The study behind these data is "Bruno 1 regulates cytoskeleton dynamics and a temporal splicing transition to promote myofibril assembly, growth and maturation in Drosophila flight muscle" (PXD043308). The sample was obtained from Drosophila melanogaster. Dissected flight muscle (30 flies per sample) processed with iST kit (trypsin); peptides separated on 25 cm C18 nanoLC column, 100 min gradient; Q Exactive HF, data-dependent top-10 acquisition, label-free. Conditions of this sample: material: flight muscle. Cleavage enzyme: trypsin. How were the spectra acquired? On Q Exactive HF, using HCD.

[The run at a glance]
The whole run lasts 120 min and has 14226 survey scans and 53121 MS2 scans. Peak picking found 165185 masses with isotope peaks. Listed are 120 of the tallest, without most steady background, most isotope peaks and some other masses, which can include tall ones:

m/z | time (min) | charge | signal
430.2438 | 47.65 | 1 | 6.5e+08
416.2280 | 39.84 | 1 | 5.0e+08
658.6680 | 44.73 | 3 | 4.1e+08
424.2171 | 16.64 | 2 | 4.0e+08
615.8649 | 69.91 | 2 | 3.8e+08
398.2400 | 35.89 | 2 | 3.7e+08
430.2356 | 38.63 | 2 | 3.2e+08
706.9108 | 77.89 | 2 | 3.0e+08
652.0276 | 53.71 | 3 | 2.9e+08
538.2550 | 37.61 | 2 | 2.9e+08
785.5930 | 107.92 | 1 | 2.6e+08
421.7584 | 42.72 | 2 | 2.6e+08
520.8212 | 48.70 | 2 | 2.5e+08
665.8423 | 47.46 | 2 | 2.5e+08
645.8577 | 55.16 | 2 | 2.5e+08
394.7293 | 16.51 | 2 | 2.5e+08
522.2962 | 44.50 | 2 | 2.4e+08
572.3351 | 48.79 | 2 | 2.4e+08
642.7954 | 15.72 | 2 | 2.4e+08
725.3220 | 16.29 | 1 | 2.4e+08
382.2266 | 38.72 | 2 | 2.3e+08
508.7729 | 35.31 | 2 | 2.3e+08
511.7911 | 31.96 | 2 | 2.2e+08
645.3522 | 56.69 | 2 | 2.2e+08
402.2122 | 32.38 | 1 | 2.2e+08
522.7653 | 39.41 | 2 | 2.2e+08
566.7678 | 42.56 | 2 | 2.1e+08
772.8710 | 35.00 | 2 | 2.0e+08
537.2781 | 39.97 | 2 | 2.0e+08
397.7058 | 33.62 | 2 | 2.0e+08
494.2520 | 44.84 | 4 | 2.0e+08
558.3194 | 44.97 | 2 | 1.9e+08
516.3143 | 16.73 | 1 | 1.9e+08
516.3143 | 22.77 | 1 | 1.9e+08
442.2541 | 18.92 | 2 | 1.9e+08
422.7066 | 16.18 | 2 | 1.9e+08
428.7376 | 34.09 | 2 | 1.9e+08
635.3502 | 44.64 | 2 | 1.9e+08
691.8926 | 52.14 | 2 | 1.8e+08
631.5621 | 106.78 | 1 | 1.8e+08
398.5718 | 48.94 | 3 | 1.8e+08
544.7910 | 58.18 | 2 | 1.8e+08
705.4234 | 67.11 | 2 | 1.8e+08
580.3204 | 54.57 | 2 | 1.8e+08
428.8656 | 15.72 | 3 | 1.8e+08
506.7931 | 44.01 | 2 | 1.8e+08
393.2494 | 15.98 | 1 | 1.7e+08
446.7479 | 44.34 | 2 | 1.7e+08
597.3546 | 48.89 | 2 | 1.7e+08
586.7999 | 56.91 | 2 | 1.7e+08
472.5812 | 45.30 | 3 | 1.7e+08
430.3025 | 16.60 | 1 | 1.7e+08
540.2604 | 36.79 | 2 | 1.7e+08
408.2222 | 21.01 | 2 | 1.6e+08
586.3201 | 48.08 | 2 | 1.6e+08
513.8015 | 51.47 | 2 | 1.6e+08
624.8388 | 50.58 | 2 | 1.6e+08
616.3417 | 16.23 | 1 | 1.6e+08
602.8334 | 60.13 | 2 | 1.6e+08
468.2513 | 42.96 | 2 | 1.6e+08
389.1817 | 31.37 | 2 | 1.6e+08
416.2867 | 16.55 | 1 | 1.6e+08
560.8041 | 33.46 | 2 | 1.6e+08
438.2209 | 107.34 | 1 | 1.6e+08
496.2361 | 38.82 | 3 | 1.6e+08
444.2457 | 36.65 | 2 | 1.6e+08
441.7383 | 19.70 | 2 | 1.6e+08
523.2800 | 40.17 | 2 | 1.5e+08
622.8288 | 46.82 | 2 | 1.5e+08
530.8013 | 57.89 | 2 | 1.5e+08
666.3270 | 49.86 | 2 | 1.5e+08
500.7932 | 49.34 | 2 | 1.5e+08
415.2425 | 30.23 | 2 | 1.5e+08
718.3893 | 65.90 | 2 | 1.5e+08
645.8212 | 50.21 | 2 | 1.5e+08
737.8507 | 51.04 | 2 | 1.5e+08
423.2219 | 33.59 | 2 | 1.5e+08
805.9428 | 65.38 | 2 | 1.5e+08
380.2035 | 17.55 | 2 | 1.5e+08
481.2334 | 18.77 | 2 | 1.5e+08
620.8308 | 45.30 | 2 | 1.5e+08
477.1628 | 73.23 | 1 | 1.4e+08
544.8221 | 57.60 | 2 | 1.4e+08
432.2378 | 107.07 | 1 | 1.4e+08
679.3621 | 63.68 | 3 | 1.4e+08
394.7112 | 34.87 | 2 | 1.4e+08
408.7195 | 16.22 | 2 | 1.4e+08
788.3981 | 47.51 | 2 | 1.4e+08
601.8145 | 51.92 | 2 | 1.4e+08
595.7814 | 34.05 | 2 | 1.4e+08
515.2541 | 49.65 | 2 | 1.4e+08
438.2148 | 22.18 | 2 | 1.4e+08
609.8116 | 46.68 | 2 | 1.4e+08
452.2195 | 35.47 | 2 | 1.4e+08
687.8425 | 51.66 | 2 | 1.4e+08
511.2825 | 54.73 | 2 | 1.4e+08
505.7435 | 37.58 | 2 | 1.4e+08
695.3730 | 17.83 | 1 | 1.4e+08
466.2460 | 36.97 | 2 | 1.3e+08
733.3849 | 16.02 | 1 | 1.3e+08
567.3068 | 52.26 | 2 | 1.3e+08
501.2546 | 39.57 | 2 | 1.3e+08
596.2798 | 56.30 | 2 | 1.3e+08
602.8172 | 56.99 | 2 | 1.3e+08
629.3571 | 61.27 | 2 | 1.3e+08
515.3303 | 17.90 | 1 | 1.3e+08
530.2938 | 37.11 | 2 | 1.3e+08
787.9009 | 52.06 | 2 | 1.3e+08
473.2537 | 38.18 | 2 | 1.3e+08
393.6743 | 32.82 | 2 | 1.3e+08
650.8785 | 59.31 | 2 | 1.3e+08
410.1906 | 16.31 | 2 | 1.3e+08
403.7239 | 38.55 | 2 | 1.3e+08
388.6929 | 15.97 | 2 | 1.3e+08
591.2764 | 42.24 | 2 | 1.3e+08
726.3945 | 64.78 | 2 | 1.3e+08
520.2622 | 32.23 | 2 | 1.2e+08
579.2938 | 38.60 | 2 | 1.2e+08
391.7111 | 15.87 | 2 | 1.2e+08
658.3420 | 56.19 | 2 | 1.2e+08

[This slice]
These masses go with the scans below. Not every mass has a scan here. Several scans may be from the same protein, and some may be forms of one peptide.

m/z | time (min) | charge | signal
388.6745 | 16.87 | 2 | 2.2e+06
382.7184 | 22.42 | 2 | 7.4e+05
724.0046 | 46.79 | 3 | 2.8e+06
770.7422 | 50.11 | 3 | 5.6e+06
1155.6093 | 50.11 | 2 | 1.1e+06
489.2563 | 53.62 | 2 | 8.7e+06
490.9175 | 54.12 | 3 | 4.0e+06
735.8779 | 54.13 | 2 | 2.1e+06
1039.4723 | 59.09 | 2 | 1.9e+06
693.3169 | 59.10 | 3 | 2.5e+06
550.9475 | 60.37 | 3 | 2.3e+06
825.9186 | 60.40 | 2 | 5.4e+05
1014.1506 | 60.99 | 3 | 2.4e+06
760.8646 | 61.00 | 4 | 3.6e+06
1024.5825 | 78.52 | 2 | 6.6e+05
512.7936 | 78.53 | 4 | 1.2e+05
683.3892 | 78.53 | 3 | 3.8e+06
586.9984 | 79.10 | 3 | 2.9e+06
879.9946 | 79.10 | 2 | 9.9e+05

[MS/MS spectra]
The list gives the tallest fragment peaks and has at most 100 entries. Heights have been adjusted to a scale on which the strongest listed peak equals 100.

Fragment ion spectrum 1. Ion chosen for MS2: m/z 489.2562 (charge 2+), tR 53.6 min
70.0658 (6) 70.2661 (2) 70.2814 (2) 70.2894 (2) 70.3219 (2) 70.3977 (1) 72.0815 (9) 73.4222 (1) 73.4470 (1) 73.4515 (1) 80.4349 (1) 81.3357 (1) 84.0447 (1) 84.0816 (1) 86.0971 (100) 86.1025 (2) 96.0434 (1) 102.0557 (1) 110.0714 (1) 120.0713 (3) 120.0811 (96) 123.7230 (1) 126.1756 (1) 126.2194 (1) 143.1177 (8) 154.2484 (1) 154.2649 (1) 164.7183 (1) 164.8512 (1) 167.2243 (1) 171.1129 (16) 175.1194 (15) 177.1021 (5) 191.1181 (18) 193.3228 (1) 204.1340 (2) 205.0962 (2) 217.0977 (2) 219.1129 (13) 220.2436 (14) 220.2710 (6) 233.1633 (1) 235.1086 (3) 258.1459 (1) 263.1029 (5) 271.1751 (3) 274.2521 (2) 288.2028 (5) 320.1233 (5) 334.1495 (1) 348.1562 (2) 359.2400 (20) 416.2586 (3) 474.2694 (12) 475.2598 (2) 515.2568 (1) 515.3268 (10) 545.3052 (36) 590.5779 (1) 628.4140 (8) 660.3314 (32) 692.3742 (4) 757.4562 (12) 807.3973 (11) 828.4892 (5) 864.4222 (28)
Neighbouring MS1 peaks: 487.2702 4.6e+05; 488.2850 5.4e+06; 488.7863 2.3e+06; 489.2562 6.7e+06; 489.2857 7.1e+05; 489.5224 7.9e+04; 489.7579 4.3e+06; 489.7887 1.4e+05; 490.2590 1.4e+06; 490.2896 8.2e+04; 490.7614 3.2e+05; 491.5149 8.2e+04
Fragment assignments: {"86.0971": "L/I immonium", "120.0811": "F immonium", "143.1177": "a(2)+", "171.1129": "b(2)+", "175.1194": "y(1)+", "177.1021": "internal GF-CO", "205.0962": "internal GF", "235.1086": "internal FD-CO", "263.1029": "internal FD", "271.1751": "y(2)-NH3+", "288.2028": "y(2)+", "320.1233": "internal GFD", "359.2400": "y(3)+", "474.2694": "y(4)+", "545.3052": "y(5)+", "660.3314": "y(6)+", "807.3973": "y(7)+", "864.4222": "y(8)+"}
Peptide: LGFDADALR
Assignment confidence: 0.99
Protein: Elongation factor Ts, mitochondrial (mEFTs, Q9VJC7)

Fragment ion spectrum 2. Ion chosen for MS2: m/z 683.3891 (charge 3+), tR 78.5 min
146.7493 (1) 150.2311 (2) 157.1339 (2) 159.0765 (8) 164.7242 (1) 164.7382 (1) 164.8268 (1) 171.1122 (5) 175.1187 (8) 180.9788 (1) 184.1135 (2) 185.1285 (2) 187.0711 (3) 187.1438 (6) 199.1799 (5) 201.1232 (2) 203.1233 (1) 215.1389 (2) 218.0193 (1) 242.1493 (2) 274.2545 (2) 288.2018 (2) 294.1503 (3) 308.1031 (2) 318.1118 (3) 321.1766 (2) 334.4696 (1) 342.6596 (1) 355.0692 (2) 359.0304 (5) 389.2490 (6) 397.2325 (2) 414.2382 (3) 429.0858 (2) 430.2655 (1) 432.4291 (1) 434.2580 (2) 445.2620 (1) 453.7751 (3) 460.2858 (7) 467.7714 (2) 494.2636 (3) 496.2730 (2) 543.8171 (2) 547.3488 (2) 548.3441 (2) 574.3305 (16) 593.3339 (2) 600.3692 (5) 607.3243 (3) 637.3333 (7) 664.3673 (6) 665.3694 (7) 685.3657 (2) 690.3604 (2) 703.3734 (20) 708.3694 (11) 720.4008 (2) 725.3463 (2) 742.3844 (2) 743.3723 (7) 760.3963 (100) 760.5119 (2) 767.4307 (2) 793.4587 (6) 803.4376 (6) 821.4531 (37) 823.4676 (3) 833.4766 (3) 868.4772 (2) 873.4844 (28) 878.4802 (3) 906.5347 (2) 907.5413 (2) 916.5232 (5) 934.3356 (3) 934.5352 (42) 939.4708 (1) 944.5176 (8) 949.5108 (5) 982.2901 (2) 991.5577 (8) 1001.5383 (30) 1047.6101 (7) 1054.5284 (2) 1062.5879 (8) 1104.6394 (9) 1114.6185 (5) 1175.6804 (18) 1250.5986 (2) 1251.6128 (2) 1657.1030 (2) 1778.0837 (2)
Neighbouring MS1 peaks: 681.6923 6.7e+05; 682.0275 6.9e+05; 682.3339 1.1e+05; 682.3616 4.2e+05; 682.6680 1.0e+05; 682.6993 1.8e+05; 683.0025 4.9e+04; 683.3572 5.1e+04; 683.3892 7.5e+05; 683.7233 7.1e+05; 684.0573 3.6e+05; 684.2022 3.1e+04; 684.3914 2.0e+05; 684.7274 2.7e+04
Fragment assignments: {"157.1339": "internal LA-CO", "159.0765": "internal GE-CO", "171.1122": "internal LG", "175.1187": "y(1)+", "185.1285": "internal LA", "187.0711": "internal GE", "187.1438": "a(2)+", "215.1389": "b(2)+", "242.1493": "internal IGA", "288.2018": "y(2)+", "389.2490": "y(3)+", "460.2858": "y(4)+", "467.7714": "b(9)++", "543.8171": "b(11)-H2O++", "574.3305": "y(5)+", "637.3333": "b(6)+", "685.3657": "y(6)-H2O+", "690.3604": "b(7)-H2O+", "703.3734": "y(6)+", "708.3694": "b(7)+", "742.3844": "y(7)-H2O+", "743.3723": "y(7)-NH3+", "760.3963": "y(7)+", "793.4587": "a(8)+", "803.4376": "b(8)-H2O+", "821.4531": "b(8)+", "873.4844": "y(8)+", "906.5347": "a(9)+", "907.5413": "a(9)+ isotope", "916.5232": "b(9)-H2O+", "934.5352": "b(9)+", "944.5176": "y(9)+", "1001.5383": "y(10)+", "1047.6101": "b(10)+", "1104.6394": "b(11)+", "1114.6185": "y(11)+", "1175.6804": "b(12)+"}
Peptide: TLGDHLALLIGAIGENATIR
Assignment confidence: 0.99
Protein: Elongation factor Ts, mitochondrial (mEFTs, Q9VJC7)
Likely co-fragmented peptide: FC(cam)EVQEVVDATGYLLSSK [z=3] - y(3)+ 321.1766, y(4)+ 434.2580, y(5)+ 547.3488, y(7)+ 767.4307, y(8)+ 868.4772

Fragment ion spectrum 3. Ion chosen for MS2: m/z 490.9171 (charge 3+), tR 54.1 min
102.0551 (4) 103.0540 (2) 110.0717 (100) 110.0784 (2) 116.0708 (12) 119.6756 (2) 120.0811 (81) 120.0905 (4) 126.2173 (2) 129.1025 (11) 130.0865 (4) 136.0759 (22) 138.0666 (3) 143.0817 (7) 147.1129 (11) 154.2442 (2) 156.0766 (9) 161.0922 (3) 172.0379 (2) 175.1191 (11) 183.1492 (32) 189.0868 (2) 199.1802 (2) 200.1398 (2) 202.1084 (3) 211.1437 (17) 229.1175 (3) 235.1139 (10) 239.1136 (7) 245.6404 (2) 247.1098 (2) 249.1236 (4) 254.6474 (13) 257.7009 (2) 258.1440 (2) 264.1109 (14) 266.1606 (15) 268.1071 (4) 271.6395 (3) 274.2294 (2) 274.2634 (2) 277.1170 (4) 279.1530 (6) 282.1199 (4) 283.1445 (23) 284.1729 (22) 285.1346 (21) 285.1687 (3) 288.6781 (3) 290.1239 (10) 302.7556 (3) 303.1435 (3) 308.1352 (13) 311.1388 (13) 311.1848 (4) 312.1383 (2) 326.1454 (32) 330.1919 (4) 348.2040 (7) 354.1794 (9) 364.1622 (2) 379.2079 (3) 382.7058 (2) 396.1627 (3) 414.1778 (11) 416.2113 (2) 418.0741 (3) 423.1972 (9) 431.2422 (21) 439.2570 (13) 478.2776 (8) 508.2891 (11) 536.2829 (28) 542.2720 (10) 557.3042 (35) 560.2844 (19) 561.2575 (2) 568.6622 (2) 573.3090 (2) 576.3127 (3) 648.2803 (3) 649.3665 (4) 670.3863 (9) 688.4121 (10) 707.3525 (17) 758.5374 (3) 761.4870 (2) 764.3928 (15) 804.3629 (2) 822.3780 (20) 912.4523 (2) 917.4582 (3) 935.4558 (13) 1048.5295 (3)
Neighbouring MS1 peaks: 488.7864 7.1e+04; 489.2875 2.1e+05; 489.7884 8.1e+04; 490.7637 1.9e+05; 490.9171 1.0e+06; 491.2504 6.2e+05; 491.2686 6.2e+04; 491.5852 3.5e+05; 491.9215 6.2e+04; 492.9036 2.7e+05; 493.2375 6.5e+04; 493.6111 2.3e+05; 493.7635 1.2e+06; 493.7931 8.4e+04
Fragment assignments: {"102.0551": "E immonium", "110.0717": "H immonium", "120.0811": "F immonium", "129.1025": "y(1)-H2O+", "130.0865": "y(1)-NH3+", "147.1129": "y(1)+", "161.0922": "a(2)+", "183.1492": "internal PL-CO", "189.0868": "b(2)+", "211.1437": "internal PL", "229.1175": "internal LD", "239.1136": "internal TH", "249.1236": "internal FE-CO", "266.1606": "y(2)-H2O+", "271.6395": "y(4)-H2O++", "277.1170": "internal FE", "284.1729": "y(2)+", "285.1346": "internal FH", "308.1352": "b(3)-H2O+", "326.1454": "b(3)+", "348.2040": "internal HPL", "354.1794": "y(5)++", "382.7058": "b(7)++", "414.1778": "internal EFH", "423.1972": "b(4)+", "431.2422": "y(3)+", "439.2570": "internal PLLD", "508.2891": "a(5)+", "536.2829": "b(5)+", "542.2720": "y(4)-H2O+", "560.2844": "y(4)+", "573.3090": "y(9)++", "649.3665": "b(6)+", "707.3525": "y(5)+", "764.3928": "b(7)+", "804.3629": "y(6)-H2O+", "822.3780": "y(6)+", "917.4582": "y(7)-H2O+", "935.4558": "y(7)+"}
Peptide: STHPLLDFEFHK
Assignment confidence: 0.99
Protein: Elongation factor Ts, mitochondrial (mEFTs, Q9VJC7)

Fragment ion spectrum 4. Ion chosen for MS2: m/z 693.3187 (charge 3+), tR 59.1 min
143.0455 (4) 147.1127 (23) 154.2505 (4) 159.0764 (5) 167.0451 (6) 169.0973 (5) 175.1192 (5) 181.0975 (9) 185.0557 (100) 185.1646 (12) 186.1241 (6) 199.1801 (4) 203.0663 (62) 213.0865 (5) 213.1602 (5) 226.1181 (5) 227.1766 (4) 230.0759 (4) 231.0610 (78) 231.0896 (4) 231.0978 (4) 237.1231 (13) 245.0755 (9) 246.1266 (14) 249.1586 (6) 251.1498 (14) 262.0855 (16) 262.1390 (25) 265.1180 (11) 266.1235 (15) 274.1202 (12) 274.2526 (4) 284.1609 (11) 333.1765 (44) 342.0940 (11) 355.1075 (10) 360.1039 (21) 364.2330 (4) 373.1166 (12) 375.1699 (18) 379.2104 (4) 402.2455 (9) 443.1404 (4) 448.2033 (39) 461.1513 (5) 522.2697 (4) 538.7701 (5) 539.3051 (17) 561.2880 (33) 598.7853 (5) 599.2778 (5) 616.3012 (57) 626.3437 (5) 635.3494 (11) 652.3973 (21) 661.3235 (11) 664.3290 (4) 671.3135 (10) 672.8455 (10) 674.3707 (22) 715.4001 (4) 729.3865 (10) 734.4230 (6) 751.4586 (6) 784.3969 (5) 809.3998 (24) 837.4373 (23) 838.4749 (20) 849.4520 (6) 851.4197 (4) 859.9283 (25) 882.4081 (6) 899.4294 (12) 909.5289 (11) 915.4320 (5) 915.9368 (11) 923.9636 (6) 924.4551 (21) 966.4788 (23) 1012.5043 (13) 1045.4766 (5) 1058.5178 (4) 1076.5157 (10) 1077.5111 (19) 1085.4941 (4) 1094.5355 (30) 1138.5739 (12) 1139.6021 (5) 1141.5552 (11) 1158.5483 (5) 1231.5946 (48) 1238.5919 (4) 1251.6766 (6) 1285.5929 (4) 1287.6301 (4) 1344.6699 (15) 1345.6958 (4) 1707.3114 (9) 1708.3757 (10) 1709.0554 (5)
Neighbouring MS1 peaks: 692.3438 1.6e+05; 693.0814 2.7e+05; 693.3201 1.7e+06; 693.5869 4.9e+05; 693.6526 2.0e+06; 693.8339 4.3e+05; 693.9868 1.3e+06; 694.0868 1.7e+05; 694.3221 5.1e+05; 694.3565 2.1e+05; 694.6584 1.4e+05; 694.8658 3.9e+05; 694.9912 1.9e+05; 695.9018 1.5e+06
Fragment assignments: {"147.1127": "y(1)+", "199.1801": "internal LI-CO", "203.0663": "a(2)+", "213.0865": "internal ET-H2O", "227.1766": "internal LI", "231.0610": "b(2)+", "231.0978": "internal ET", "245.0755": "internal DE", "246.1266": "internal C(cam)L-CO", "251.1498": "internal IH", "262.0855": "internal TC(cam)", "262.1390": "y(2)+", "266.1235": "internal HQ", "274.1202": "internal C(cam)L", "333.1765": "y(3)+", "342.0940": "b(3)-H2O+", "360.1039": "b(3)+", "364.2330": "internal LIH", "375.1699": "internal TC(cam)L", "379.2104": "internal IHQ", "443.1404": "b(4)-H2O+", "448.2033": "y(4)+", "461.1513": "b(4)+", "538.7701": "y(9)-H2O++", "561.2880": "y(5)+", "616.3012": "y(10)++", "664.3290": "y(11)-NH3++", "672.8455": "y(11)++", "674.3707": "y(6)+", "729.3865": "y(12)++", "809.3998": "y(13)++", "837.4373": "y(7)+", "859.9283": "y(14)++", "915.4320": "y(15)-H2O++", "915.9368": "y(15)-NH3++", "966.4788": "y(8)+", "1076.5157": "y(9)-H2O+", "1077.5111": "y(9)-NH3+", "1094.5355": "y(9)+", "1231.5946": "y(10)+", "1344.6699": "y(11)+"}
Peptide: DDETC(cam)LIHQEYLLDADK
Assignment confidence: 0.99
Protein: Elongation factor Ts, mitochondrial (mEFTs, Q9VJC7)
Likely co-fragmented peptide: M(ox)PEYDVIEFAR [z=2] - y(1)+ 175.1192, y(4)+ 522.2697, y(5)+ 635.3494, y(6)+ 734.4230, y(7)+ 849.4520, y(8)+ 1012.5043, y(9)+ 1141.5552

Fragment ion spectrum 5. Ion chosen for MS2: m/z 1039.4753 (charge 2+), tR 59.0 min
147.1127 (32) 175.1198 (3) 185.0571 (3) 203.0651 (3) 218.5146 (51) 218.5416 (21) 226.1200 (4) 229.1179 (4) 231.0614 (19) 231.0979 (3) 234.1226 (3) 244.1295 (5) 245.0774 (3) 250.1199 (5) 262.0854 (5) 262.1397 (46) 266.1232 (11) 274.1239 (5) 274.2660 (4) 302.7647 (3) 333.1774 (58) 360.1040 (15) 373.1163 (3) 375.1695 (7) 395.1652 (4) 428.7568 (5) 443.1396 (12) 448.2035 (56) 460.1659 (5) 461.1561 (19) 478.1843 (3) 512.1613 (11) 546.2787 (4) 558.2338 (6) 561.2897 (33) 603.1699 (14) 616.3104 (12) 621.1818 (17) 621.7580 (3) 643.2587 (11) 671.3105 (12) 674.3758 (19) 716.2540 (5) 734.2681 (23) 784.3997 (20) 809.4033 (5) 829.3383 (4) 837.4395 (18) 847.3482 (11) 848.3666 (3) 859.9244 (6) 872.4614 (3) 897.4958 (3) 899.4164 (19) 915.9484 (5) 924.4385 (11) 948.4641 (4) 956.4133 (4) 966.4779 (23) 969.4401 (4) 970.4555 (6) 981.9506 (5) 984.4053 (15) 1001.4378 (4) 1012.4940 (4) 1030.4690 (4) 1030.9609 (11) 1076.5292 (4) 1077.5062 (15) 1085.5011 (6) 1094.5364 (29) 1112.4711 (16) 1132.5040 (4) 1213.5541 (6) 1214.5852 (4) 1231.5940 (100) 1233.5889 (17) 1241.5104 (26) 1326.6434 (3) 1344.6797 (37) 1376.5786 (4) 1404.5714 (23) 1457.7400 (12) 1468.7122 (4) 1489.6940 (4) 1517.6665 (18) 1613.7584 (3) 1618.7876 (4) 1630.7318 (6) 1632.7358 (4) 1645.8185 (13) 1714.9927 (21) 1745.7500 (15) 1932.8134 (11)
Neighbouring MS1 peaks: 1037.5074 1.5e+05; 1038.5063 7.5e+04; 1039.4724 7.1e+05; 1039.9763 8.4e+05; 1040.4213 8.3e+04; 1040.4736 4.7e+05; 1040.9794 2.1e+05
The same neutral mass as scan 4, in a different charge state and at about the same time. Shared peaks include scan 4's y(7)+, y(8)+, y(9)+, y(10)+, y(10)++, y(11)+, y(13)++ and y(14)++.
Fragment assignments: {"147.1127": "y(1)+", "203.0651": "a(2)+", "229.1179": "internal LD", "231.0614": "b(2)+", "231.0979": "internal ET", "244.1295": "y(2)-H2O+", "245.0774": "internal DE", "262.0854": "internal TC(cam)", "262.1397": "y(2)+", "266.1232": "internal HQ", "274.1239": "internal C(cam)L", "333.1774": "y(3)+", "360.1040": "b(3)+", "375.1695": "internal TC(cam)L", "395.1652": "internal HQE", "443.1396": "b(4)-H2O+", "448.2035": "y(4)+", "461.1561": "b(4)+", "558.2338": "internal HQEY", "561.2897": "y(5)+", "603.1699": "b(5)-H2O+", "616.3104": "y(10)++", "621.1818": "b(5)+", "674.3758": "y(6)+", "716.2540": "b(6)-H2O+", "734.2681": "b(6)+", "809.4033": "y(13)++", "829.3383": "b(7)-H2O+", "837.4395": "y(7)+", "847.3482": "b(7)+", "859.9244": "y(14)++", "924.4385": "y(15)++", "948.4641": "y(8)-H2O+", "956.4133": "a(8)+", "966.4779": "y(8)+", "981.9506": "y(16)++", "984.4053": "b(8)+", "1030.4690": "prec-H2O++", "1030.9609": "prec-NH3++", "1076.5292": "y(9)-H2O+", "1077.5062": "y(9)-NH3+", "1094.5364": "y(9)+", "1112.4711": "b(9)+", "1214.5852": "y(10)-NH3+", "1231.5940": "y(10)+", "1241.5104": "b(10)+", "1344.6797": "y(11)+", "1376.5786": "a(11)+", "1404.5714": "b(11)+", "1457.7400": "y(12)+", "1517.6665": "b(12)+", "1630.7318": "b(13)+", "1745.7500": "b(14)+"}
Peptide: DDETC(cam)LIHQEYLLDADK
Assignment confidence: 0.99
Protein: Elongation factor Ts, mitochondrial (mEFTs, Q9VJC7)

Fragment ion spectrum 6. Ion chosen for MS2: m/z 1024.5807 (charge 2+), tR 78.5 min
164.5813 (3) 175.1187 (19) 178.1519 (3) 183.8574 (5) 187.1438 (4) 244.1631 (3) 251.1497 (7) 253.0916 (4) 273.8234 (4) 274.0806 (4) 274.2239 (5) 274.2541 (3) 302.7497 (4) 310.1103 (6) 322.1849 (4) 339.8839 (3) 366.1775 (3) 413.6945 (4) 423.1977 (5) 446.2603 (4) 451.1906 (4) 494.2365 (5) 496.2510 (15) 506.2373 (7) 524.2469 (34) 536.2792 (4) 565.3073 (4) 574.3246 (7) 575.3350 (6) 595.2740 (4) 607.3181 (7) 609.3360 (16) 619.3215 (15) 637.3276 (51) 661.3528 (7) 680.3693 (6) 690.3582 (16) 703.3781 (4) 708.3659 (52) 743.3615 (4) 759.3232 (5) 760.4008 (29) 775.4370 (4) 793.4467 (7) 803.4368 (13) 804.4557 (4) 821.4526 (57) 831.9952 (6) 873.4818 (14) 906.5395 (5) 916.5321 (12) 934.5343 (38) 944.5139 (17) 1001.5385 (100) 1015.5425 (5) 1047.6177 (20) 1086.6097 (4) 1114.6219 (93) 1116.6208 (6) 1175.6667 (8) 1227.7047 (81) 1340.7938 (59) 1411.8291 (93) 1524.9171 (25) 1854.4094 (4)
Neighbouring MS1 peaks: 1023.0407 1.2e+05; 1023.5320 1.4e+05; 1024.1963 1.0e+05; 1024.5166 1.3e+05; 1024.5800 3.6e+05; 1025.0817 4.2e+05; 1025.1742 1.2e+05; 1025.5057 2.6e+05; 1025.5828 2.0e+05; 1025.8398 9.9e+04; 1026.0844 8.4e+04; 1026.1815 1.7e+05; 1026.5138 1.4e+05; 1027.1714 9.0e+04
Same neutral mass as scan 2, at another charge and at about the same time. Recurring here: scan 2's y(1)+, y(5)+, y(6)+, y(7)+, y(8)+, y(9)+, y(10)+ and y(11)+.
Fragment assignments: {"175.1187": "y(1)+", "187.1438": "a(2)+", "244.1631": "a(3)+", "251.1497": "internal HL", "253.0916": "internal DH", "322.1849": "internal HLA", "366.1775": "internal DHL", "423.1977": "internal LGDH", "496.2510": "a(5)+", "506.2373": "b(5)-H2O+", "524.2469": "b(5)+", "574.3246": "y(5)+", "609.3360": "a(6)+", "619.3215": "b(6)-H2O+", "637.3276": "b(6)+", "680.3693": "a(7)+", "690.3582": "b(7)-H2O+", "703.3781": "y(6)+", "708.3659": "b(7)+", "743.3615": "y(7)-NH3+", "760.4008": "y(7)+", "803.4368": "b(8)-H2O+", "821.4526": "b(8)+", "873.4818": "y(8)+", "906.5395": "a(9)+", "916.5321": "b(9)-H2O+", "934.5343": "b(9)+", "944.5139": "y(9)+", "1001.5385": "y(10)+", "1047.6177": "b(10)+", "1114.6219": "y(11)+", "1175.6667": "b(12)+", "1227.7047": "y(12)+", "1340.7938": "y(13)+", "1411.8291": "y(14)+", "1524.9171": "y(15)+"}
Peptide: TLGDHLALLIGAIGENATIR
Assignment confidence: 0.99
Protein: Elongation factor Ts, mitochondrial (mEFTs, Q9VJC7)

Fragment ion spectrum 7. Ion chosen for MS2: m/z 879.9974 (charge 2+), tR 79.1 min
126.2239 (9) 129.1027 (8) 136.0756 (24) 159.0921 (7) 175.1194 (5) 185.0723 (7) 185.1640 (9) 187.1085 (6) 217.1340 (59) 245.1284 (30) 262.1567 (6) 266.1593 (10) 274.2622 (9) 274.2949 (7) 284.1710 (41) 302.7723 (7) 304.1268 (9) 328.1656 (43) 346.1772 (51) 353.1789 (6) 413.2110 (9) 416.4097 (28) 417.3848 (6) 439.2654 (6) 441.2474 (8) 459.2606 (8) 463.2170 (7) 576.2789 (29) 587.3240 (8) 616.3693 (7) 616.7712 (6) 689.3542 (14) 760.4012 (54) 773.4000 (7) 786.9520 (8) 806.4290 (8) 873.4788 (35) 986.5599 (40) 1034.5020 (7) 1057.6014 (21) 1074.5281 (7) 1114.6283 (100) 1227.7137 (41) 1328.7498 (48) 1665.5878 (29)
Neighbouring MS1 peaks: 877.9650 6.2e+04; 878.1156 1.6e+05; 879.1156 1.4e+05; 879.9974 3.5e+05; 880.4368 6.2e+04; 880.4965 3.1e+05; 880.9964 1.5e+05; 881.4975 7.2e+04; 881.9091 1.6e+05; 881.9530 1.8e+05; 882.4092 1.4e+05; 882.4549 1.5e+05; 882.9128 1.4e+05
Fragment assignments: {"129.1027": "y(1)-H2O+", "136.0756": "Y immonium", "187.1085": "b(2)+", "217.1340": "internal PF-CO", "245.1284": "internal PF", "266.1593": "y(2)-H2O+", "284.1710": "y(2)+", "328.1656": "internal PFT-H2O", "346.1772": "internal PFT", "413.2110": "y(3)+", "459.2606": "internal PFTL", "576.2789": "y(4)+", "689.3542": "y(5)+", "760.4012": "y(6)+", "786.9520": "y(14)++", "873.4788": "y(7)+", "986.5599": "y(8)+", "1057.6014": "y(9)+", "1114.6283": "y(10)+", "1227.7137": "y(11)+", "1328.7498": "y(12)+"}
Peptide: VSPFTLGALIALYEHK
Assignment confidence: 0.99
Protein: Glucose-6-phosphate isomerase (Pgi, P52029)

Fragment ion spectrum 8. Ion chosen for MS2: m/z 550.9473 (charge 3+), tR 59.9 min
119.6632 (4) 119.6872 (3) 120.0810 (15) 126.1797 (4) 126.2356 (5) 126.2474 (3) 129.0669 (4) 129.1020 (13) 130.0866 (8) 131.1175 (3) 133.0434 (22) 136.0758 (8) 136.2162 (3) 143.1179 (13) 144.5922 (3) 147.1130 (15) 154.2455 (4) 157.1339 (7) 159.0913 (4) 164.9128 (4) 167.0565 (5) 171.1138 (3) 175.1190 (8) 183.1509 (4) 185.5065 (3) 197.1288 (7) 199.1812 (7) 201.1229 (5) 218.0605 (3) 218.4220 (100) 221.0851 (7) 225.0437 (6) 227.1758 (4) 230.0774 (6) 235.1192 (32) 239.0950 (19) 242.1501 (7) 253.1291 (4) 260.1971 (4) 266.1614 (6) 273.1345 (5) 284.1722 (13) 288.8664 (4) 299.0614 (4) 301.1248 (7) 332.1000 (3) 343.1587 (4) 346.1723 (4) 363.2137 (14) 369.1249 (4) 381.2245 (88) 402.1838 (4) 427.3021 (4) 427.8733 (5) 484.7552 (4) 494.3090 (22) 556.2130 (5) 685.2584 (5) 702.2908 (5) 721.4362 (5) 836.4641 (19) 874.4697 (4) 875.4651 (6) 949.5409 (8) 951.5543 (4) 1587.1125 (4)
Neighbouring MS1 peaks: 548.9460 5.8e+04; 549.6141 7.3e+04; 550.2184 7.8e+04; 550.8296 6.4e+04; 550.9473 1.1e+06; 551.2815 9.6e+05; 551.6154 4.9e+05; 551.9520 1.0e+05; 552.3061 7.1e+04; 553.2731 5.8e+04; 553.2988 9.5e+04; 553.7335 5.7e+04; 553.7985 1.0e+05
Fragment assignments: {"129.0669": "b(2)+", "129.1020": "y(1)-H2O+", "130.0866": "y(1)-NH3+", "133.0434": "C(cam) immonium", "147.1130": "y(1)+", "242.1501": "b(3)+", "266.1614": "y(2)-H2O+", "284.1722": "y(2)+", "332.1000": "internal C(cam)GN", "343.1587": "internal LDN", "363.2137": "y(3)-H2O+", "381.2245": "y(3)+", "402.1838": "b(4)+", "494.3090": "y(4)+", "685.2584": "b(7)-NH3+", "702.2908": "b(7)+", "721.4362": "y(6)+", "836.4641": "y(7)+", "949.5409": "y(8)+"}
Peptide: AGLC(cam)GNELDNLLPHK
Assignment confidence: 0.99
Protein: Glucose-6-phosphate isomerase (Pgi, P52029)

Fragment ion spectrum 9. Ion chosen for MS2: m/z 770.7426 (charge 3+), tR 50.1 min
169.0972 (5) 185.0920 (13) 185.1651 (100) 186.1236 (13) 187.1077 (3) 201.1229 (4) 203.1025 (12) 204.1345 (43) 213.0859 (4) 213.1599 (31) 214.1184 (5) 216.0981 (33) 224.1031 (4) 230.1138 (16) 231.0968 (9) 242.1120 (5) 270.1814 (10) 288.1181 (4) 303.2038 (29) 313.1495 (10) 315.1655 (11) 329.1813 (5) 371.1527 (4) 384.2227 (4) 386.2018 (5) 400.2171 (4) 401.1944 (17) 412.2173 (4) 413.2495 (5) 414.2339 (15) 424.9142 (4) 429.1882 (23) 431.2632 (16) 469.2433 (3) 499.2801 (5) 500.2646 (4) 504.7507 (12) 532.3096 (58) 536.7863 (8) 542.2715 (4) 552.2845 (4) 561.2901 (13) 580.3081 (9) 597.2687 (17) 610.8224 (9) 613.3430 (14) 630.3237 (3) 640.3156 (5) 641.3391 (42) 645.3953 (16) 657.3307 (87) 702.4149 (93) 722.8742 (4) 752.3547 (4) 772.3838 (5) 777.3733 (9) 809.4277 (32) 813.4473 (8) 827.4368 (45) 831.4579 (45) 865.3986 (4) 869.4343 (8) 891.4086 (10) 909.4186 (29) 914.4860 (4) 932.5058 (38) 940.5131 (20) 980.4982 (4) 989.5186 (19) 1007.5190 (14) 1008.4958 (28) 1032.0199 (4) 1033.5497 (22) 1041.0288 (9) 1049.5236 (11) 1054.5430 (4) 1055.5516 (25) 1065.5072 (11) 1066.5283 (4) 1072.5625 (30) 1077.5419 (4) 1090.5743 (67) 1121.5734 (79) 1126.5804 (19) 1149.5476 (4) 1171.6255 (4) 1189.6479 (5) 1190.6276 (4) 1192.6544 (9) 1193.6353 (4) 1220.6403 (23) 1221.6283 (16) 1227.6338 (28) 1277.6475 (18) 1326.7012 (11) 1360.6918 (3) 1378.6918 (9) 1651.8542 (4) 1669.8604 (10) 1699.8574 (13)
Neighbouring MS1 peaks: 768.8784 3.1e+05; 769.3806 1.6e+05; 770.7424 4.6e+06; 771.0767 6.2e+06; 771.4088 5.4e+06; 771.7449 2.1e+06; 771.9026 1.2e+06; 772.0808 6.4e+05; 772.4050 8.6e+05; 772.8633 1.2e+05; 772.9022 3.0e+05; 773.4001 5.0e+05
Fragment assignments: {"169.0972": "internal PA", "185.0920": "internal TT-H2O", "185.1651": "a(2)+", "186.1236": "y(2)-H2O+", "187.1077": "y(2)-NH3+", "203.1025": "internal TT", "204.1345": "y(2)+", "213.0859": "internal TE-H2O", "213.1599": "b(2)+", "214.1184": "internal NV", "230.1138": "internal TQ", "231.0968": "internal TE", "270.1814": "b(3)+", "288.1181": "internal TEG", "303.2038": "y(3)+", "313.1495": "internal PTN", "329.1813": "internal TQV", "386.2018": "internal TQVG", "400.2171": "internal GITQ", "412.2173": "internal PTNV", "413.2495": "y(4)-H2O+", "414.2339": "y(4)-NH3+", "429.1882": "internal GYAH", "431.2632": "y(4)+", "469.2433": "internal PTNVG", "532.3096": "y(5)+", "536.7863": "y(11)-H2O++", "552.2845": "b(11)-H2O++", "561.2901": "b(11)++", "580.3081": "internal PAPTNV", "610.8224": "b(12)++", "613.3430": "a(6)+", "630.3237": "b(13)-H2O++", "641.3391": "b(6)+", "645.3953": "y(6)+", "702.4149": "y(7)+", "809.4277": "b(8)+", "813.4473": "y(8)-H2O+", "831.4579": "y(8)+", "914.4860": "y(9)-H2O+", "932.5058": "y(9)+", "989.5186": "b(10)-H2O+", "1007.5190": "b(10)+", "1033.5497": "y(10)+", "1041.0288": "y(21)-NH3++", "1049.5236": "y(21)++", "1072.5625": "y(11)-H2O+", "1090.5743": "y(11)+", "1121.5734": "b(11)+", "1171.6255": "y(12)-H2O+", "1189.6479": "y(12)+", "1192.6544": "a(12)+", "1220.6403": "b(12)+", "1277.6475": "b(13)+", "1360.6918": "b(14)-H2O+", "1378.6918": "b(14)+", "1651.8542": "y(17)-H2O+", "1669.8604": "y(17)+"}
Peptide: LVGYAHPAPTNVGTTEGITQVGK
Assignment confidence: 0.99
Protein: Elongation factor Ts, mitochondrial (mEFTs, Q9VJC7)
Likely co-fragmented peptide: SQVTADLGIPEQQR [z=2] - b(2)+ 216.0981, b(3)+ 315.1655, y(5)+ 657.3307, b(8)+ 772.3838, y(7)+ 827.4368, y(9)+ 1055.5516, y(10)+ 1126.5804, y(11)+ 1227.6338, y(12)+ 1326.7012

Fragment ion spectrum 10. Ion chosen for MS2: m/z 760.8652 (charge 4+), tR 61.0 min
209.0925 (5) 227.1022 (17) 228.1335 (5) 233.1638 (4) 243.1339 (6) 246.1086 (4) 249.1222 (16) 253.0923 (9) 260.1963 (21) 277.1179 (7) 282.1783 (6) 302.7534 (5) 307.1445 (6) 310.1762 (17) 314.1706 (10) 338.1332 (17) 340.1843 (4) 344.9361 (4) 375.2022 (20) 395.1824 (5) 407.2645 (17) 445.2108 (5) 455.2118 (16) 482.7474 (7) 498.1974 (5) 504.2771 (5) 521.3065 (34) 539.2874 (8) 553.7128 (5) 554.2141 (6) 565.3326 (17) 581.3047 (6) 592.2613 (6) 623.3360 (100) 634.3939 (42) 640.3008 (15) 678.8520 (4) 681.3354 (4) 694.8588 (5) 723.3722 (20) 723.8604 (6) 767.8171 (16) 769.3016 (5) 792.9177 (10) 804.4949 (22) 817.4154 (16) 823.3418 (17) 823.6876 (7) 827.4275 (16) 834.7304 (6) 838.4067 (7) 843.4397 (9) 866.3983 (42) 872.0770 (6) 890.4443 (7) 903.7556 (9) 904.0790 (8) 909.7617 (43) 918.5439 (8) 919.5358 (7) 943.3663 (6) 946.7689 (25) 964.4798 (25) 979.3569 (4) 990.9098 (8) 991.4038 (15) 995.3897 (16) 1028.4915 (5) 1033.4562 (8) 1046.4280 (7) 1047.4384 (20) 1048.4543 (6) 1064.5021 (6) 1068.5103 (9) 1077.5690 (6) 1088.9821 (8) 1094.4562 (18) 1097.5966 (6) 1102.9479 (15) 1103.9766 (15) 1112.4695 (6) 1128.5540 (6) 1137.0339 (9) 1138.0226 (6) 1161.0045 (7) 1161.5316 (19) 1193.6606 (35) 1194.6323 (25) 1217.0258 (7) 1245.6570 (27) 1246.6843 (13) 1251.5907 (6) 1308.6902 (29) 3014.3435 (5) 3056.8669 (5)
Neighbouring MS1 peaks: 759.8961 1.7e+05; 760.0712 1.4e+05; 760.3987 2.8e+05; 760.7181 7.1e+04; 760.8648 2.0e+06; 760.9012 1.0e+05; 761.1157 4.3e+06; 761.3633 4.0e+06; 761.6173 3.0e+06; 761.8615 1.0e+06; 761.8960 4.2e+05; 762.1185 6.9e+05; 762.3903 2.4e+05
Fragment assignments: {"260.1963": "y(2)+", "314.1706": "b(3)+", "340.1843": "internal IEP", "375.2022": "internal INF", "407.2645": "y(3)+", "455.2118": "internal PELD", "504.2771": "y(4)-NH3+", "521.3065": "y(4)+", "634.3939": "y(5)+", "723.3722": "y(13)++", "804.4949": "y(7)+", "817.4154": "y(15)++", "909.7617": "y(24)+++", "918.5439": "y(8)+", "1047.4384": "b(9)-H2O+", "1068.5103": "y(19)++", "1137.0339": "y(20)++", "1193.6606": "y(11)+", "1308.6902": "y(12)+"}
Peptide: AIEPELDHC(cam)NEVSTHDSSTNGLINFIK
Assignment confidence: 0.99
Protein: Glucose-6-phosphate isomerase (Pgi, P52029)
Likely co-fragmented peptide: EGRPEAPEPTYETPVFITHLNNIEC(cam)K [z=4] - y(2)+ 307.1445, b(6)+ 640.3008, b(8)+ 866.3983, y(7)+ 890.4443, b(10)+ 1064.5021, y(9)+ 1128.5540

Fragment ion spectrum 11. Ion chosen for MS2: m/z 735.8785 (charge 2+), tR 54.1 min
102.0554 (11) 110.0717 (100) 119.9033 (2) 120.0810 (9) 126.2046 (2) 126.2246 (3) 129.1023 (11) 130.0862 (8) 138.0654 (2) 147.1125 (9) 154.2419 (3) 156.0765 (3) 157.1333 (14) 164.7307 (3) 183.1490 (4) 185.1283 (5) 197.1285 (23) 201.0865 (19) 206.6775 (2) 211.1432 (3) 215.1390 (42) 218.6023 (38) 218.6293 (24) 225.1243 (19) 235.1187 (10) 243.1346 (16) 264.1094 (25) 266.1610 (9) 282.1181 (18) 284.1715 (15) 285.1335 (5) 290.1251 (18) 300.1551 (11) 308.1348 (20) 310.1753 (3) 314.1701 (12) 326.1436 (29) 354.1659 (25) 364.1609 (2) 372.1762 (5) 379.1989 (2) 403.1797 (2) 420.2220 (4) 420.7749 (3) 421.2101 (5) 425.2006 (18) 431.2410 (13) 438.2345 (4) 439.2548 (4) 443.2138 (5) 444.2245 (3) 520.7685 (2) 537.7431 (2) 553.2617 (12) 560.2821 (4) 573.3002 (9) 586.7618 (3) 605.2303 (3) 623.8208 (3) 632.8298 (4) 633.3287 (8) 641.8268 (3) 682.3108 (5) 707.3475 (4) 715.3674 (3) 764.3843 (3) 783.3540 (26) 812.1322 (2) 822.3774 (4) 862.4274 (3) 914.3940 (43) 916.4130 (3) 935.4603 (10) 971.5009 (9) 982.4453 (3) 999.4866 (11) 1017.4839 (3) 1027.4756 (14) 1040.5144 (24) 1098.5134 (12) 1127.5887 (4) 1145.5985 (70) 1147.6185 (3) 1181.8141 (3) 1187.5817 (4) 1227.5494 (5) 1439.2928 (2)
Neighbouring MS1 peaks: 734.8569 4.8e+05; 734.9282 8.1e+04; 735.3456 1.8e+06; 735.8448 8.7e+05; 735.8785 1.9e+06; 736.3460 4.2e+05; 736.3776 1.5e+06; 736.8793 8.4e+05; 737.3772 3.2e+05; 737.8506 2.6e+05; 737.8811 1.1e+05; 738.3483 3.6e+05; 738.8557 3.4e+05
Same neutral mass as scan 3, at another charge and at about the same time. Shared peaks include that scan's y(1)+, y(2)+, y(3)+, y(4)+, y(5)+, y(6)+, y(7)+ and y(9)++.
Fragment assignments: {"102.0554": "E immonium", "110.0717": "H immonium", "120.0810": "F immonium", "129.1023": "y(1)-H2O+", "130.0862": "y(1)-NH3+", "147.1125": "y(1)+", "266.1610": "y(2)-H2O+", "284.1715": "y(2)+", "308.1348": "b(3)-H2O+", "326.1436": "b(3)+", "403.1797": "y(6)-NH3++", "431.2410": "y(3)+", "439.2548": "internal PLLD", "560.2821": "y(4)+", "573.3002": "y(9)++", "632.8298": "y(10)-H2O++", "633.3287": "y(10)-NH3++", "641.8268": "y(10)++", "707.3475": "y(5)+", "715.3674": "internal PLLDFE", "764.3843": "b(7)+", "822.3774": "y(6)+", "935.4603": "y(7)+", "1040.5144": "b(9)+", "1127.5887": "y(9)-H2O+", "1145.5985": "y(9)+", "1187.5817": "b(10)+"}
Peptide: STHPLLDFEFHK
Assignment confidence: 0.90
Protein: Elongation factor Ts, mitochondrial (mEFTs, Q9VJC7)
Likely co-fragmented peptide: ELEALMTEDQYK [z=2] - b(2)+ 243.1346, y(2)+ 310.1753, b(3)+ 372.1762, y(3)+ 438.2345, b(4)+ 443.2138, y(4)+ 553.2617, y(6)+ 783.3540, y(7)+ 914.3940, y(8)+ 1027.4756, y(9)+ 1098.5134, y(10)+ 1227.5494

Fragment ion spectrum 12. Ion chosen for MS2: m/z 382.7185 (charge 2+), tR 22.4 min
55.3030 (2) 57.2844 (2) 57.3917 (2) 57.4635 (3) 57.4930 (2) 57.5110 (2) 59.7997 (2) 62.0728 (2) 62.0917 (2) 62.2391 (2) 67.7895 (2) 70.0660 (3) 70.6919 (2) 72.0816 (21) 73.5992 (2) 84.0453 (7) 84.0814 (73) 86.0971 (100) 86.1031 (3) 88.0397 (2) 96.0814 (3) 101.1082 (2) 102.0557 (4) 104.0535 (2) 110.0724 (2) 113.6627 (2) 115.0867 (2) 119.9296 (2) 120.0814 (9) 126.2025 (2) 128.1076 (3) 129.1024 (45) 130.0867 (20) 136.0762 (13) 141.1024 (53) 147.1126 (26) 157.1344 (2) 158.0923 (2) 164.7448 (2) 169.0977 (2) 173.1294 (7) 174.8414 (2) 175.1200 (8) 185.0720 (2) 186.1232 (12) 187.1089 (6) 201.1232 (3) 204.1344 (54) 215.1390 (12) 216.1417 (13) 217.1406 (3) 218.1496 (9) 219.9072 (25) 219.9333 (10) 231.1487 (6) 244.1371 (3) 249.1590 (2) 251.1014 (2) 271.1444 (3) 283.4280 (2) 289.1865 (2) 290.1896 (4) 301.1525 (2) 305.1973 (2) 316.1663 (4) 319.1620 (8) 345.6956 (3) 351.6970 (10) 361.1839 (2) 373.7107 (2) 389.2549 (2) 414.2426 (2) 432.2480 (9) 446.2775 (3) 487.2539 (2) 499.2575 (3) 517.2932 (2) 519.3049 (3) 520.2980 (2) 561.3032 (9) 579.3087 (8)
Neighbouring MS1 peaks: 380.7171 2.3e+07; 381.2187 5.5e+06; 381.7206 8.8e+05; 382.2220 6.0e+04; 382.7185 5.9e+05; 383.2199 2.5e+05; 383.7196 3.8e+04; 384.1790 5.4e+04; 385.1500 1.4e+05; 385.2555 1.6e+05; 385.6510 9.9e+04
Fragment assignments: {"84.0814": "K-NH3 immonium", "86.0971": "L/I immonium", "88.0397": "D immonium", "101.1082": "K immonium", "120.0814": "F immonium", "129.1024": "y(1)-H2O+", "130.0867": "y(1)-NH3+", "147.1126": "y(1)+", "169.0977": "b(2)-NH3+", "186.1232": "b(2)+", "187.1089": "y(2)-NH3+", "204.1344": "y(2)+", "301.1525": "b(3)+", "345.6956": "y(6)-NH3++", "373.7107": "prec-H2O++", "414.2426": "b(4)+", "446.2775": "y(4)-H2O+", "561.3032": "b(5)+", "579.3087": "y(5)+"}
Peptide: GKDLFGK
Assignment confidence: 0.95
Protein: RIM-binding protein, isoform F (Rbp, A0A0B4JDC9)

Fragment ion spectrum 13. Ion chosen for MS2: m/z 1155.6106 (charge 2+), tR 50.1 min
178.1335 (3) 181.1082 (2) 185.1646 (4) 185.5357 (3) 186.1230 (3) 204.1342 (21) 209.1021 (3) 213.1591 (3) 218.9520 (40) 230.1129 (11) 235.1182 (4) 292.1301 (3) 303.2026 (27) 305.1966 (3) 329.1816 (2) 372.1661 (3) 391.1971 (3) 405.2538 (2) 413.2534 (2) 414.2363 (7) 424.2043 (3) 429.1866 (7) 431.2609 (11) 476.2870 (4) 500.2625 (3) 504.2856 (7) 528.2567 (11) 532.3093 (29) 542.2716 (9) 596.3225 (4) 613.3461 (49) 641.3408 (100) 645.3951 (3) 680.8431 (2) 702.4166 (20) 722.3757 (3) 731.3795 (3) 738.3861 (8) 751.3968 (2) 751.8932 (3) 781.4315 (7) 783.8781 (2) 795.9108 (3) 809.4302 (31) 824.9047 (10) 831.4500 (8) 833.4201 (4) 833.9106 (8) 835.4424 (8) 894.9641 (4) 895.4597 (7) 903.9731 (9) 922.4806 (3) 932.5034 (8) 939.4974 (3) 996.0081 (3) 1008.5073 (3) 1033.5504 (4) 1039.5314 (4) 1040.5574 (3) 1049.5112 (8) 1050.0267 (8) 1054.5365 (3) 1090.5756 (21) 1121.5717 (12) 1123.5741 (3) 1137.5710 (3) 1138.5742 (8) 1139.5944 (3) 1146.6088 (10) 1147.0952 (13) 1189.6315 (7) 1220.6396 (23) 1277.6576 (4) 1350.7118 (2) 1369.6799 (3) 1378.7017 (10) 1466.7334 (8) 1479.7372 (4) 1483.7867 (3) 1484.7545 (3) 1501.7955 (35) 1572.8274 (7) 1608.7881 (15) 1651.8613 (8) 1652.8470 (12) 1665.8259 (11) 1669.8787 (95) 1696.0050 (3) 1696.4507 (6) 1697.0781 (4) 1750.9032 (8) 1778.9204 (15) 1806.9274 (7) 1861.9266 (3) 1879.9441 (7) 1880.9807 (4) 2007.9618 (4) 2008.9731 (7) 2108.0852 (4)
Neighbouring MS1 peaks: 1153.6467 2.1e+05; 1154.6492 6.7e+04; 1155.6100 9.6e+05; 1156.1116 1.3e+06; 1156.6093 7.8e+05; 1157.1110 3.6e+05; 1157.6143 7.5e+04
The same neutral mass as scan 9, in a different charge state and at about the same time. Shared peaks include that scan's y(7)+, y(8)+, y(9)+, y(10)+, y(11)+, y(12)+, y(17)+ and y(21)++.
Fragment assignments: {"181.1082": "internal AH-CO", "185.1646": "a(2)+", "186.1230": "y(2)-H2O+", "204.1342": "y(2)+", "209.1021": "internal AH", "213.1591": "b(2)+", "230.1129": "internal TQ", "235.1182": "internal HP", "292.1301": "internal GYA", "303.2026": "y(3)+", "329.1816": "internal TQV", "372.1661": "internal YAH", "391.1971": "internal VGYA", "413.2534": "y(4)-H2O+", "414.2363": "y(4)-NH3+", "429.1866": "internal GYAH", "431.2609": "y(4)+", "476.2870": "a(5)+", "504.2856": "b(5)+", "532.3093": "y(5)+", "613.3461": "a(6)+", "641.3408": "b(6)+", "645.3951": "y(6)+", "680.8431": "b(14)-H2O++", "702.4166": "y(7)+", "731.3795": "b(15)-H2O++", "738.3861": "b(7)+", "751.3968": "y(15)++", "751.8932": "y(15)++ isotope", "781.4315": "a(8)+", "795.9108": "b(16)-H2O++", "809.4302": "b(8)+", "824.9047": "b(17)-NH3++", "831.4500": "y(8)+", "833.4201": "b(17)++", "835.4424": "y(17)++", "894.9641": "y(18)-H2O++", "895.4597": "y(18)-NH3++", "903.9731": "y(18)++", "932.5034": "y(9)+", "939.4974": "y(19)++", "996.0081": "b(20)-NH3++", "1033.5504": "y(10)+", "1049.5112": "y(21)++", "1090.5756": "y(11)+", "1121.5717": "b(11)+", "1146.6088": "prec-H2O++", "1147.0952": "prec-NH3++", "1189.6315": "y(12)+", "1220.6396": "b(12)+", "1277.6576": "b(13)+", "1350.7118": "a(14)+", "1378.7017": "b(14)+", "1479.7372": "b(15)+", "1483.7867": "y(15)-H2O+", "1484.7545": "y(15)-NH3+", "1501.7955": "y(15)+", "1572.8274": "y(16)+", "1608.7881": "b(16)+", "1651.8613": "y(17)-H2O+", "1652.8470": "y(17)-NH3+", "1665.8259": "b(17)+", "1669.8787": "y(17)+", "1750.9032": "a(18)+", "1778.9204": "b(18)+", "1806.9274": "y(18)+", "1861.9266": "b(19)-H2O+", "1879.9441": "b(19)+"}
Peptide: LVGYAHPAPTNVGTTEGITQVGK
Assignment confidence: 0.99
Protein: Elongation factor Ts, mitochondrial (mEFTs, Q9VJC7)

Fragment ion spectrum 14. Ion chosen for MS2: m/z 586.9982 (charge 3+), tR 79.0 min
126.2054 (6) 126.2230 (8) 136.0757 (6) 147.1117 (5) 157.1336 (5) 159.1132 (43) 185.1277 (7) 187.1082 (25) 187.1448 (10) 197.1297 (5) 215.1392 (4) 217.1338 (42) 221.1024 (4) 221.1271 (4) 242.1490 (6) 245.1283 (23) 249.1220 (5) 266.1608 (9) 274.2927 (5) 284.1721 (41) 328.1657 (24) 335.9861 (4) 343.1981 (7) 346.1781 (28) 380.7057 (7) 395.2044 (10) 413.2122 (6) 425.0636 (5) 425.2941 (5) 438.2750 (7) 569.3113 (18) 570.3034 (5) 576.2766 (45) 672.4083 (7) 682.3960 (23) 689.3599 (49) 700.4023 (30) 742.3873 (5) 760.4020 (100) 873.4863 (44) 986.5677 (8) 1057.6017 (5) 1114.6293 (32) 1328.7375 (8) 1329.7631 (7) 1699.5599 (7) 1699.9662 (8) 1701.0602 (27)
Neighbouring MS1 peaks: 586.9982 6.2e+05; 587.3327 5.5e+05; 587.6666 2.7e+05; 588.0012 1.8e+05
Same neutral mass as scan 7, at another charge and at about the same time. Shared peaks include scan 7's y(4)+, y(5)+, y(6)+, y(7)+, y(8)+, y(9)+, y(10)+ and y(12)+.
Fragment assignments: {"136.0757": "Y immonium", "147.1117": "y(1)+", "157.1336": "internal AL-CO", "159.1132": "a(2)+", "185.1277": "internal AL", "187.1082": "b(2)+", "187.1448": "internal TL-CO", "197.1297": "internal TL-H2O", "215.1392": "internal TL", "217.1338": "internal PF-CO", "221.1271": "internal FT-CO", "242.1490": "internal LGA", "245.1283": "internal PF", "249.1220": "internal FT", "266.1608": "y(2)-H2O+", "284.1721": "y(2)+", "328.1657": "internal PFT-H2O", "343.1981": "internal TLGA", "346.1781": "internal PFT", "380.7057": "y(6)++", "395.2044": "y(3)-H2O+", "413.2122": "y(3)+", "576.2766": "y(4)+", "689.3599": "y(5)+", "742.3873": "y(6)-H2O+", "760.4020": "y(6)+", "873.4863": "y(7)+", "986.5677": "y(8)+", "1057.6017": "y(9)+", "1114.6293": "y(10)+", "1328.7375": "y(12)+"}
Peptide: VSPFTLGALIALYEHK
Assignment confidence: 0.99
Protein: Glucose-6-phosphate isomerase (Pgi, P52029)

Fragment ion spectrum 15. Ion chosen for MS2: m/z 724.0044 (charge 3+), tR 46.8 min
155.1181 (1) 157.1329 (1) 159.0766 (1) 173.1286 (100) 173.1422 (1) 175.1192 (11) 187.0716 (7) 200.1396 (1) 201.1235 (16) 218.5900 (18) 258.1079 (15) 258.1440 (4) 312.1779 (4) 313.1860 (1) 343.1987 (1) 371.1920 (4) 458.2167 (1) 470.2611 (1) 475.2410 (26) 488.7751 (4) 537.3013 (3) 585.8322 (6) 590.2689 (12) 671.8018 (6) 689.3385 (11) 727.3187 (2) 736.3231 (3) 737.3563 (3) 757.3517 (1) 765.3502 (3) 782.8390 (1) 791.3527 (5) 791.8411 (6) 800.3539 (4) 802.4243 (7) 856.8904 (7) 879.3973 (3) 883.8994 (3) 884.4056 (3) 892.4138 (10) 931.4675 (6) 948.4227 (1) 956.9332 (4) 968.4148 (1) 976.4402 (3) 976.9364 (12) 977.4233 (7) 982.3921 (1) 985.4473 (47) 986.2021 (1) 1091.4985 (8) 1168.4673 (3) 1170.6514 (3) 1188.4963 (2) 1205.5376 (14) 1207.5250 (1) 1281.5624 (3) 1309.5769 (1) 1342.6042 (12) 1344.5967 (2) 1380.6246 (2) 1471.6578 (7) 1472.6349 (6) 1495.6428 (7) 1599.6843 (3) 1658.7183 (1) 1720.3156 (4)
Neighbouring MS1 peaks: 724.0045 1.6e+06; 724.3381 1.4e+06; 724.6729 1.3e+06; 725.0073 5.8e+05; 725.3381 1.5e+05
Fragment assignments: {"159.0766": "internal GE-CO", "173.1286": "a(2)+", "175.1192": "y(1)+", "187.0716": "internal GE", "201.1235": "b(2)+", "258.1079": "internal QE", "258.1440": "b(3)+", "312.1779": "y(2)+", "313.1860": "internal ALQ", "371.1920": "internal LQE", "475.2410": "y(3)+", "590.2689": "y(4)+", "671.8018": "y(10)++", "689.3385": "y(5)+", "727.3187": "y(11)-H2O++", "736.3231": "y(11)++", "791.3527": "y(12)-H2O++", "791.8411": "y(12)-NH3++", "800.3539": "y(12)++", "802.4243": "y(6)+", "856.8904": "y(13)++", "883.8994": "y(14)-NH3++", "884.4056": "y(14)-NH3++ isotope", "892.4138": "y(14)++", "931.4675": "y(7)+", "948.4227": "y(15)-NH3++", "956.9332": "y(15)++", "976.4402": "y(16)-H2O++", "976.9364": "y(16)-NH3++", "985.4473": "y(16)++", "1091.4985": "y(8)+", "1205.5376": "y(9)+", "1342.6042": "y(10)+", "1599.6843": "y(12)+"}
Peptide: TVGEALQEHNC(cam)EIVDYHR
Assignment confidence: 0.99
Protein: Elongation factor Ts, mitochondrial (mEFTs, Q9VJC7)

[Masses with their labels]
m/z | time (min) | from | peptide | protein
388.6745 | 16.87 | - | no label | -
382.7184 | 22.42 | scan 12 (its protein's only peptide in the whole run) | GKDLFGK | Rbp (rests on one peptide)
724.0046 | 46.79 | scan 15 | TVGEALQEHNC(cam)EIVDYHR | mEFTs
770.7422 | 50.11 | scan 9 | LVGYAHPAPTNVGTTEGITQVGK | mEFTs
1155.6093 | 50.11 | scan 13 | LVGYAHPAPTNVGTTEGITQVGK | mEFTs
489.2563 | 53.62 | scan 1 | LGFDADALR | mEFTs
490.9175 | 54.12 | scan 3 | STHPLLDFEFHK | mEFTs
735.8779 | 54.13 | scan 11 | STHPLLDFEFHK | mEFTs
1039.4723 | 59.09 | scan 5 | DDETC(cam)LIHQEYLLDADK | mEFTs
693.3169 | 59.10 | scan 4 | DDETC(cam)LIHQEYLLDADK | mEFTs
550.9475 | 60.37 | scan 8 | AGLC(cam)GNELDNLLPHK | Pgi
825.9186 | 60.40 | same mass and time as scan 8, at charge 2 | AGLC(cam)GNELDNLLPHK | Pgi
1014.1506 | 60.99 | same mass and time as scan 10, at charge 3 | AIEPELDHC(cam)NEVSTHDSSTNGLINFIK | Pgi
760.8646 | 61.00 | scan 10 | AIEPELDHC(cam)NEVSTHDSSTNGLINFIK | Pgi
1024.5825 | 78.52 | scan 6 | TLGDHLALLIGAIGENATIR | mEFTs
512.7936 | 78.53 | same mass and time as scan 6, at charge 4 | TLGDHLALLIGAIGENATIR | mEFTs
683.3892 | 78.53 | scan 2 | TLGDHLALLIGAIGENATIR | mEFTs
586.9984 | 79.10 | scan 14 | VSPFTLGALIALYEHK | Pgi
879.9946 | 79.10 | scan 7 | VSPFTLGALIALYEHK | Pgi

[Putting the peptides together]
- Scans 1, 2, 3, 4, 5, 6, 9, 11, 13 and 15: 6 peptides of Elongation factor Ts, mitochondrial (mEFTs, Q9VJC7). These scans cover residues 143-151, 160-179, 192-214, 223-234 and 261-295 of its 318 residues.
- Scans 7, 8, 10 and 14: 3 peptides of Glucose-6-phosphate isomerase (Pgi, P52029). These scans cover residues 456-470, 486-501 and 528-554 of its 558 residues.